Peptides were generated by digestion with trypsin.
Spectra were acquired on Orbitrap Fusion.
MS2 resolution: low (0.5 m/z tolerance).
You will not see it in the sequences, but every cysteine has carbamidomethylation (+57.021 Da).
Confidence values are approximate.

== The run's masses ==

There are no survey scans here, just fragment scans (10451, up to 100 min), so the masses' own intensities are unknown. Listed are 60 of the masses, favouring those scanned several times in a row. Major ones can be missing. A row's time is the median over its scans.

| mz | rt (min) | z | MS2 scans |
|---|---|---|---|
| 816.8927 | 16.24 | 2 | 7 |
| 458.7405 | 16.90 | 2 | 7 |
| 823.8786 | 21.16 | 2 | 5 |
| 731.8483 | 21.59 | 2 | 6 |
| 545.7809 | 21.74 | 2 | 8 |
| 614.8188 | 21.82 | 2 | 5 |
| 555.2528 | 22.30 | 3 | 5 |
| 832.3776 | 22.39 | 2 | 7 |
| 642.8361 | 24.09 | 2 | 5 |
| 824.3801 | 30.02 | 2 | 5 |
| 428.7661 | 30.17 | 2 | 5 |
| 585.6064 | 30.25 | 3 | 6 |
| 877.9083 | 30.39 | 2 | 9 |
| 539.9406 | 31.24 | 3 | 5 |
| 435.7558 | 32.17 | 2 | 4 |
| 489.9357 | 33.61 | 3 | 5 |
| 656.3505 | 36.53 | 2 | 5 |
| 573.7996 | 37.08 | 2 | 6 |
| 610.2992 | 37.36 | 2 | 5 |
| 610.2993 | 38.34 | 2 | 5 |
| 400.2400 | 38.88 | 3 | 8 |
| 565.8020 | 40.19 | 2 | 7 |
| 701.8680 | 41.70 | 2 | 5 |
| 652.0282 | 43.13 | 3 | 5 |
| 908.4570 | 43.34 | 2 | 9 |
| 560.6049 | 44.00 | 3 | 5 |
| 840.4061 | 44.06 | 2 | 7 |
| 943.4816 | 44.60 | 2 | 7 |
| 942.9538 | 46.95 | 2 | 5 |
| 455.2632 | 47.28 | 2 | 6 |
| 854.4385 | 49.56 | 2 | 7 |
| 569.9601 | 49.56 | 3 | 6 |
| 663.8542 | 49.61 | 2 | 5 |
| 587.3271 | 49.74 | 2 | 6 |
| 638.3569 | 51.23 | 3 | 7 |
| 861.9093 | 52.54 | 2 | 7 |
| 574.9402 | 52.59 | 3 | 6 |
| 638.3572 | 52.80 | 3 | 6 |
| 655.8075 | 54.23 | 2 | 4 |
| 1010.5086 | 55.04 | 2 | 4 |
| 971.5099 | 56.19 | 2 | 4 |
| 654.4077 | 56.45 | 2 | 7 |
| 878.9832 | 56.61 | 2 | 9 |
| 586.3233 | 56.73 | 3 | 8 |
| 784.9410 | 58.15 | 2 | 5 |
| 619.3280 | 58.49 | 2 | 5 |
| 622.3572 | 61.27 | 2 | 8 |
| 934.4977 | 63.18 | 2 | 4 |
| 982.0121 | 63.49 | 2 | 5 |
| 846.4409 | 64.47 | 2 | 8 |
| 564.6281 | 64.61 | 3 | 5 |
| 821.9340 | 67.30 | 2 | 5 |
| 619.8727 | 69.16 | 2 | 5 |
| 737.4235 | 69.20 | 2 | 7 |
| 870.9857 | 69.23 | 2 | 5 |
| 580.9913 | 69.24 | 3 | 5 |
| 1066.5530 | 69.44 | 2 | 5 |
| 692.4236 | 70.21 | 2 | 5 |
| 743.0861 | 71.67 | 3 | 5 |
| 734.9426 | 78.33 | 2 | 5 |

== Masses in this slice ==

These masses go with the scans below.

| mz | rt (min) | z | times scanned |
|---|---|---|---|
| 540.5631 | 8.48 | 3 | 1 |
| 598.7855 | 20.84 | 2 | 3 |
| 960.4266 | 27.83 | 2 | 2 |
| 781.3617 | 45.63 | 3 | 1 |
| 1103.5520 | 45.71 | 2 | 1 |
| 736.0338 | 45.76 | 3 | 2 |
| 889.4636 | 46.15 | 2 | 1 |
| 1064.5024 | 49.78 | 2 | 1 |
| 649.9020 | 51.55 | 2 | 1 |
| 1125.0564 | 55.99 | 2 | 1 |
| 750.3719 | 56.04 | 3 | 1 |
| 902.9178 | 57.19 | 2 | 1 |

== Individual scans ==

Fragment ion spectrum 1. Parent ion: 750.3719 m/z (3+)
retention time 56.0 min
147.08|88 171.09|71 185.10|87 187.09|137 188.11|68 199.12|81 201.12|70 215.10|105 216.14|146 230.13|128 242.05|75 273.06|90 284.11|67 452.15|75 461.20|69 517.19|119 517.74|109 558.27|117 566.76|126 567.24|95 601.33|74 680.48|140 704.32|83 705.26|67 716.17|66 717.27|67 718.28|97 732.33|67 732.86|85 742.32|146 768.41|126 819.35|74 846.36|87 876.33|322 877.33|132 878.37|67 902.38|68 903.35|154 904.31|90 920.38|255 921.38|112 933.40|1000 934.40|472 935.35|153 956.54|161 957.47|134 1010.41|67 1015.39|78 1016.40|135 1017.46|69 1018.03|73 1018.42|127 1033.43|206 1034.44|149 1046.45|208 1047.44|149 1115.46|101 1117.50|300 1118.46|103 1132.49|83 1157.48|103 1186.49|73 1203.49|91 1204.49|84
Annotation: {"y1": 147.08, "y6": 704.32, "y7": 819.35, "y8": 876.33, "y9": 933.40, "y10": 1046.45, "y11": 1117.50, "b2": 216.14, "b3": 273.06, "b9": 920.38, "b10": 1033.43, "b11": 1132.49, "b11++": 566.76, "b12": 1203.49, "y2-NH3": 201.12, "b2-NH3": 199.12, "b7-H2O": 717.27, "b7-NH3": 718.28, "b8-NH3": 846.36, "b9-H2O": 902.38, "b9-NH3": 903.35, "b10-H2O": 1015.39, "b11-NH3": 1115.46, "b12-NH3": 1186.49, "b20++ or b10-NH3": 1016.40, "y8 13C": 877.33, "b9-NH3 13C": 904.31, "b9 13C": 921.38, "y9 13C": 934.40, "b10 13C": 1034.44, "y10 13C": 1047.44, "y11 13C": 1118.46, "b12 13C": 1204.49}
Peptide call: NTGVEYAQGLVALGGDDEELAK, confident

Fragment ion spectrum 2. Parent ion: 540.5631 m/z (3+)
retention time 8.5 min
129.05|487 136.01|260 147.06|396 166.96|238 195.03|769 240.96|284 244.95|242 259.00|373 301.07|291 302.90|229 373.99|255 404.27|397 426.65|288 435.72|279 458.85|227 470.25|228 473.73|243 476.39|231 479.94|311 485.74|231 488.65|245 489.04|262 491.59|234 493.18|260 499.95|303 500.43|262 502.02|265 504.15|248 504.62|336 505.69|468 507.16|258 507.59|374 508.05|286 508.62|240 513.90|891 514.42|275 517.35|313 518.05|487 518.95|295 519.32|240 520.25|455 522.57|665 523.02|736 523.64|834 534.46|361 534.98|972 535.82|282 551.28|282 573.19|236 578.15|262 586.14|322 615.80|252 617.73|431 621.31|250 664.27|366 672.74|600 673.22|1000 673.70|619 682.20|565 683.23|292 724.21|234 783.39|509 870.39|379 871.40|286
Annotation: {"y1": 147.06, "y3": 404.27, "y4": 519.32, "y5": 682.20, "y6": 783.39, "y7": 870.39, "y7++": 435.72, "y8++": 500.43, "b4": 520.25, "b5": 621.31, "y1-H2O": 129.05, "y11++ or b11++": 672.74, "imm Y": 136.01, "y5 13C": 683.23}
Peptide call: QM[Oxidation]DETESTYDKEK, confident

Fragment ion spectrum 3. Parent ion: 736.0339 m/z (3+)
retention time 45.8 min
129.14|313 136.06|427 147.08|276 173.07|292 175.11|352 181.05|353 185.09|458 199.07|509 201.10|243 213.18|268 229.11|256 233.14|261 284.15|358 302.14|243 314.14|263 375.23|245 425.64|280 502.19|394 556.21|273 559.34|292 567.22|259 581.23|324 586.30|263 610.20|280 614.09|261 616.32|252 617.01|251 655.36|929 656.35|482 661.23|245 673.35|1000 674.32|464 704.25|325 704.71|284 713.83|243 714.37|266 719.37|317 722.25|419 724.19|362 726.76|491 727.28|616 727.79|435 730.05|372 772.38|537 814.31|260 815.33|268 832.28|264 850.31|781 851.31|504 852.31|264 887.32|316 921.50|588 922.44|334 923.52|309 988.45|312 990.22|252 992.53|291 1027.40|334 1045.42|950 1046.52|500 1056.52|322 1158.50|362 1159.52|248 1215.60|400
Annotation: {"y1": 175.11, "y5": 616.32, "y6": 673.35, "y7": 772.38, "y8": 887.32, "y9": 988.45, "y10": 1045.42, "y11": 1158.50, "b5": 502.19, "b6": 559.34, "b7": 722.25, "b8": 850.31, "b8++": 425.64, "b11++": 581.23, "b12++": 610.20, "y15-H2O++": 815.33, "b3-H2O": 314.14, "b7-H2O": 704.25, "b8-H2O": 832.28, "precursor-H2O+++": 730.05, "imm Y": 136.06, "y6 13C": 674.32, "b8 13C": 851.31, "y10 13C": 1046.52, "y11 13C": 1159.52}
Peptide call: M[Oxidation]PSAVGYQPTLGTDVGALQER, confident

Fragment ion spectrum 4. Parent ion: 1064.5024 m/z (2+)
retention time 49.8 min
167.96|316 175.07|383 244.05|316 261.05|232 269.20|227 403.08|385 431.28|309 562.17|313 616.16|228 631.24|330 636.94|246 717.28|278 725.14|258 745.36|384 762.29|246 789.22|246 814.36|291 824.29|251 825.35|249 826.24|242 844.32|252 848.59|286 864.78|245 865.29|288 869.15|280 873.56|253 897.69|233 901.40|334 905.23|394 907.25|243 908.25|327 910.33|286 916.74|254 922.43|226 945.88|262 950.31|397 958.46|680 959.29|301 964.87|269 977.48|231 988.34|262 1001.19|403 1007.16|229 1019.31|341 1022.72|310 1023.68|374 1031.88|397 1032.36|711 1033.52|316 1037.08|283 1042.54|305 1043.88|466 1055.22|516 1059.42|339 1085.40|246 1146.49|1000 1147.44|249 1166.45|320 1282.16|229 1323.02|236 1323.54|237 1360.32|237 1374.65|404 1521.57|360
Annotation: {"y1": 175.07, "y3": 403.08, "y5": 631.24, "y6": 745.36, "y7": 844.32, "y8": 901.40, "y9": 958.46, "y10": 1059.42, "y11": 1146.49, "y13": 1374.65, "y14": 1521.57, "b8": 869.15, "precursor-H2O++": 1055.22, "y9 13C": 959.29, "y11 13C": 1147.44}
Peptide call: YGADTVM[Oxidation]DLSTGGVNLDEVR, confident

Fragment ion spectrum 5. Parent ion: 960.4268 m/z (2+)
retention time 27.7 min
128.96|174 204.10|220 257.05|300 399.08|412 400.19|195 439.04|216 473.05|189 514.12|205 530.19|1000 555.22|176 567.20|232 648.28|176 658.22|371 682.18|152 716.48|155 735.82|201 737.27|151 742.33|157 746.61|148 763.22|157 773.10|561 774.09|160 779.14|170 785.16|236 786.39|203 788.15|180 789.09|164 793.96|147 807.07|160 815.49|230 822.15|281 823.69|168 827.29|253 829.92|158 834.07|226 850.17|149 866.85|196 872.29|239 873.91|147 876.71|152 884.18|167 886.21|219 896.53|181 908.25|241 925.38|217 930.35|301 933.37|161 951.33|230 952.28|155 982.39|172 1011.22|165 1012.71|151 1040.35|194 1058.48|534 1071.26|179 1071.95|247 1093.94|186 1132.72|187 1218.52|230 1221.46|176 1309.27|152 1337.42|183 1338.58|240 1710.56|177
Annotation: {"y4": 530.19, "y6": 658.22, "y7": 773.10, "y8": 886.21, "y10": 1058.48, "y11": 1221.46, "b3": 257.05, "y10-H2O": 1040.35, "b5-NH3": 439.04, "b6-NH3": 567.20, "b7-NH3": 682.18, "precursor-H2O++": 951.33, "y7 13C": 774.09}
Peptide call: GQAQAQDYGDIDGAPEER, fairly confident

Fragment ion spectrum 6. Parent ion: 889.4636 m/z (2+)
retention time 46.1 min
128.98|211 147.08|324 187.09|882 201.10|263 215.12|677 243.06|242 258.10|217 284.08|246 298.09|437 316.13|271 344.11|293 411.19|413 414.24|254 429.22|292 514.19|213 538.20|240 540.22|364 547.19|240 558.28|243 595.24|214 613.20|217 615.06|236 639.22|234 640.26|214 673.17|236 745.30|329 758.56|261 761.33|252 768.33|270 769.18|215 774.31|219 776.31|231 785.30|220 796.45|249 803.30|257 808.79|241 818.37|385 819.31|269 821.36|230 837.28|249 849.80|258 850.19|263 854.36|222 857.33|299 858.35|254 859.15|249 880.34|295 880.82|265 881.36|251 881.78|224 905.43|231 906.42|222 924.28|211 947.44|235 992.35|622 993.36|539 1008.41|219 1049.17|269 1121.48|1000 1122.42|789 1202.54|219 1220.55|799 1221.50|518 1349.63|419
Annotation: {"y1": 147.08, "y7": 818.37, "y8": 905.43, "y9": 992.35, "y10": 1121.48, "y11": 1220.55, "y12": 1349.63, "b2": 215.12, "b3": 316.13, "b4": 429.22, "b5": 558.28, "y1-H2O": 128.98, "y2-NH3": 243.06, "y11-H2O": 1202.54, "b3-H2O": 298.09, "b4-H2O": 411.19, "b5-H2O": 540.22, "b7-H2O": 768.33, "a2": 187.09, "precursor-H2O++": 880.34, "y10 13C": 1122.42, "y11 13C": 1221.50}
Peptide call: TITLEVESSDTIDNLK, confident

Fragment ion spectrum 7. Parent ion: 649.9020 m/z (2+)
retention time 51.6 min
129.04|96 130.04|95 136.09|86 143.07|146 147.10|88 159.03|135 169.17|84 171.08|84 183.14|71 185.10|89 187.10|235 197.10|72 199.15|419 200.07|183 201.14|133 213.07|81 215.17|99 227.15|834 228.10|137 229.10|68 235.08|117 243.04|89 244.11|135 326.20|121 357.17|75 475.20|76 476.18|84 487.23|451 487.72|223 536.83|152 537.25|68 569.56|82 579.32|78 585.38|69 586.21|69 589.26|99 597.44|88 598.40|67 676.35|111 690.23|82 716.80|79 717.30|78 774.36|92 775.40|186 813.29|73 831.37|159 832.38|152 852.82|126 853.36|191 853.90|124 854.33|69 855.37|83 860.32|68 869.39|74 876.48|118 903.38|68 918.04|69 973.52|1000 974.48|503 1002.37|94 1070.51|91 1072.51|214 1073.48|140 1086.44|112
Annotation: {"y1": 147.10, "y4": 476.18, "y5": 589.26, "y6": 676.35, "y7": 775.40, "y8": 876.48, "y9": 973.52, "y9++": 487.23, "y10": 1072.51, "y10++": 536.83, "b2": 227.15, "b3": 326.20, "y1-H2O": 129.04, "a2": 199.15, "y9 13C": 974.48, "y10 13C": 1073.48}
Peptide call: ILVPTVSIVTEK, confident

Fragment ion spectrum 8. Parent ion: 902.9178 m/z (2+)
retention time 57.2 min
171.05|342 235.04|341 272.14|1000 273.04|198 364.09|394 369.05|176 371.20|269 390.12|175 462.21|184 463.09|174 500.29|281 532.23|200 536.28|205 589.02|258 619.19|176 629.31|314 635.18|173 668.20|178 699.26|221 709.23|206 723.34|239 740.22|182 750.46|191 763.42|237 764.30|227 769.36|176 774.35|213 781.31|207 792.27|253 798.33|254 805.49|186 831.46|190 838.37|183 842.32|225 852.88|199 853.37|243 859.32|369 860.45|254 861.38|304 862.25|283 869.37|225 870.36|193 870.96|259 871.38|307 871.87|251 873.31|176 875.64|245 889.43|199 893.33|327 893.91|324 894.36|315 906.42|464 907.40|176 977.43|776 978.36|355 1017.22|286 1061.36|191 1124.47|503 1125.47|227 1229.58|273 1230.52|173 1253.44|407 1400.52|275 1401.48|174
Annotation: {"y2": 272.14, "y3": 371.20, "y4": 500.29, "y5": 629.31, "y6": 792.27, "y7": 906.42, "y8": 977.43, "y9": 1124.47, "y10": 1253.44, "y11": 1400.52, "b2": 171.05, "y6-H2O": 774.35, "precursor-H2O++": 893.91, "y7 13C": 907.40, "y8 13C": 978.36, "y9 13C": 1125.47, "y11 13C": 1401.48}
Peptide call: GIFSM[Oxidation]EFANYEEVPR, confident

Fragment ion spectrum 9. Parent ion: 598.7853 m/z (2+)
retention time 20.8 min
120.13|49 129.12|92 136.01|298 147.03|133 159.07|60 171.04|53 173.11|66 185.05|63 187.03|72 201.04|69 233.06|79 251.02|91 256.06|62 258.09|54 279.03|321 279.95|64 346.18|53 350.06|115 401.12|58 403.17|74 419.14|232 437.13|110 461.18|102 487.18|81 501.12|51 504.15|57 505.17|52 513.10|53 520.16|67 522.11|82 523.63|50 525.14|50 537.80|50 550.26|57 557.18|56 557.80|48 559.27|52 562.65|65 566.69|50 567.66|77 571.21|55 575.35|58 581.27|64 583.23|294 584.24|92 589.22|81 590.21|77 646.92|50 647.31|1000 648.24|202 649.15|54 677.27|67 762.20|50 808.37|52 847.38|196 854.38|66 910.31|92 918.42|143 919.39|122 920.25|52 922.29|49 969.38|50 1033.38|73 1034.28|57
Annotation: {"y1": 147.03, "y3": 346.18, "y4": 403.17, "y6": 647.31, "y8": 847.38, "y9": 918.42, "b2": 279.03, "b3": 350.06, "b4": 437.13, "b9": 922.29, "y1-H2O": 129.12, "y2-NH3": 258.09, "b4-H2O": 419.14, "a2": 251.02, "y6 13C": 648.24}
Peptide call: YDASIPM[Oxidation]GAQK, confident

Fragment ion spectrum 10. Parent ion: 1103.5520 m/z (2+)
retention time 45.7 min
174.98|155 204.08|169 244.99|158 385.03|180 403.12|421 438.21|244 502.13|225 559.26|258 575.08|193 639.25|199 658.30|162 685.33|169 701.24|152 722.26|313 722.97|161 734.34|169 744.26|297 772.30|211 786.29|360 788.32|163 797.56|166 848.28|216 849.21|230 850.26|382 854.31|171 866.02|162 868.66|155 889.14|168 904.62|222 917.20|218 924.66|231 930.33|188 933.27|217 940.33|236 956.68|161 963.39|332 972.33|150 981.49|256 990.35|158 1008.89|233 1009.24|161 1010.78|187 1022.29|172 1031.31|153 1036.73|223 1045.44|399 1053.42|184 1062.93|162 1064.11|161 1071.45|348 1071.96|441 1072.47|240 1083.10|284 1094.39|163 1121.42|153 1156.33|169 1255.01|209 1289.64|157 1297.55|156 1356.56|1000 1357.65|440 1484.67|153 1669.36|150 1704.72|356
The same neutral mass as scan 3, at another charge and at about the same time. The peaks in common include scan 3's b5, b6, b7, b8, y1, y7 and y10.
Annotation: {"y1": 174.98, "y7": 772.30, "y10": 1045.44, "y13": 1356.56, "y14": 1484.67, "y16": 1704.72, "y19++": 981.49, "b2": 244.99, "b4": 403.12, "b5": 502.13, "b6": 559.26, "b7": 722.26, "b8": 850.26, "b4-H2O": 385.03, "b9-NH3": 930.33, "b10-NH3": 1031.31, "precursor-H2O++": 1094.39, "y13 13C": 1357.65}
Peptide call: M[Oxidation]PSAVGYQPTLGTDVGALQER, fairly confident

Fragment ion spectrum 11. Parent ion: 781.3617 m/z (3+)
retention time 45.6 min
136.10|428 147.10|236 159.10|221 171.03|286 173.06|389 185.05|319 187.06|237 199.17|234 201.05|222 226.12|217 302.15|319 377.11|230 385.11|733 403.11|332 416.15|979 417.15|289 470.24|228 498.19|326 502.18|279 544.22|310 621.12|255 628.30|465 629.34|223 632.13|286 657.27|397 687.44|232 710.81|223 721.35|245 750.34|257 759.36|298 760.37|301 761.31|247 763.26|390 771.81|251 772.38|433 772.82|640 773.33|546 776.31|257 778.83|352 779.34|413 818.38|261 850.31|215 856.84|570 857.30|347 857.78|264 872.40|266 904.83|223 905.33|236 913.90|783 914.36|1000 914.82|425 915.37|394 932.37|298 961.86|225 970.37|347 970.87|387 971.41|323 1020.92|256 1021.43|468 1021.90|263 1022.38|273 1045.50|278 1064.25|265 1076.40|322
Annotation: {"y1": 147.10, "y4": 416.15, "y5": 544.22, "y6": 657.27, "y7": 772.38, "y8": 932.37, "y9": 1045.50, "y13++": 779.34, "y15++": 856.84, "y16++": 914.36, "y17++": 970.87, "y18++": 1021.43, "b2": 173.06, "b3": 302.15, "b4": 403.11, "b4-H2O": 385.11, "b5-H2O": 498.19, "imm Y": 136.10, "y4 13C": 417.15}
Peptide call: DGETINGVCSTYLCDIKPGDK, confident

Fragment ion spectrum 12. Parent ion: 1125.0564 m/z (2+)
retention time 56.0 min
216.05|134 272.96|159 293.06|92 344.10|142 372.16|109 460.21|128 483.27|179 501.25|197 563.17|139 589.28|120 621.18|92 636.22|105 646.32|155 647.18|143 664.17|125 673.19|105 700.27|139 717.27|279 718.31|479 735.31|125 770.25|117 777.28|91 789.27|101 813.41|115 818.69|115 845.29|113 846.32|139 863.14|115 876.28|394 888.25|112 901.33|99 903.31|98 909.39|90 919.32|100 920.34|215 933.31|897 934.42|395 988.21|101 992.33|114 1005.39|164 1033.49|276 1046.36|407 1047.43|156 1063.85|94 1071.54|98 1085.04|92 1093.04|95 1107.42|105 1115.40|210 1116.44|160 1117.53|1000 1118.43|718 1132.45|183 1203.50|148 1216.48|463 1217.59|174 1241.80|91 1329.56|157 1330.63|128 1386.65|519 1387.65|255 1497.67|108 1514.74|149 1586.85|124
The same neutral mass as scan 1, at another charge and at about the same time. Recurring here: that scan's b9, b10, b11, b12, y8, y9, y10 and y11.
Annotation: {"y4": 460.21, "y5": 589.28, "y8": 876.28, "y9": 933.31, "y10": 1046.36, "y11": 1117.53, "y12": 1216.48, "y13": 1329.56, "y14": 1386.65, "y15": 1514.74, "b2": 216.05, "b3": 272.96, "b4": 372.16, "b5": 501.25, "b6": 664.17, "b7": 735.31, "b9": 920.34, "b10": 1033.49, "b11": 1132.45, "b12": 1203.50, "y15-NH3": 1497.67, "b7-H2O": 717.27, "b7-NH3": 718.31, "b8-H2O": 845.29, "b8-NH3": 846.32, "b9-NH3": 903.31, "b11-NH3": 1115.40, "a4": 344.10, "a6": 636.22, "a10": 1005.39, "y9 13C": 934.42, "y10 13C": 1047.43, "b11-NH3 13C": 1116.44, "y11 13C": 1118.43, "y12 13C": 1217.59, "y13 13C": 1330.63, "y14 13C": 1387.65}
Peptide call: NTGVEYAQGLVALGGDDEELAK, confident

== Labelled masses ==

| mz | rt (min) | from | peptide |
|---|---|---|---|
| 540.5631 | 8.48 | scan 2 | QM[Oxidation]DETESTYDKEK |
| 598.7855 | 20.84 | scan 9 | YDASIPM[Oxidation]GAQK |
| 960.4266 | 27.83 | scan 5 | GQAQAQDYGDIDGAPEER |
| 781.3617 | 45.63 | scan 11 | DGETINGVCSTYLCDIKPGDK |
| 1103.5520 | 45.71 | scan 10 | M[Oxidation]PSAVGYQPTLGTDVGALQER |
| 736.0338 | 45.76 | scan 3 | M[Oxidation]PSAVGYQPTLGTDVGALQER |
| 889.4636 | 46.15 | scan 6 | TITLEVESSDTIDNLK |
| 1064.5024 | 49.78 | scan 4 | YGADTVM[Oxidation]DLSTGGVNLDEVR |
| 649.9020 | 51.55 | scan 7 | ILVPTVSIVTEK |
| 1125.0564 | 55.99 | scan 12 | NTGVEYAQGLVALGGDDEELAK |
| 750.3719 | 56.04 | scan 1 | NTGVEYAQGLVALGGDDEELAK |
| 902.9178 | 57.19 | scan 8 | GIFSM[Oxidation]EFANYEEVPR |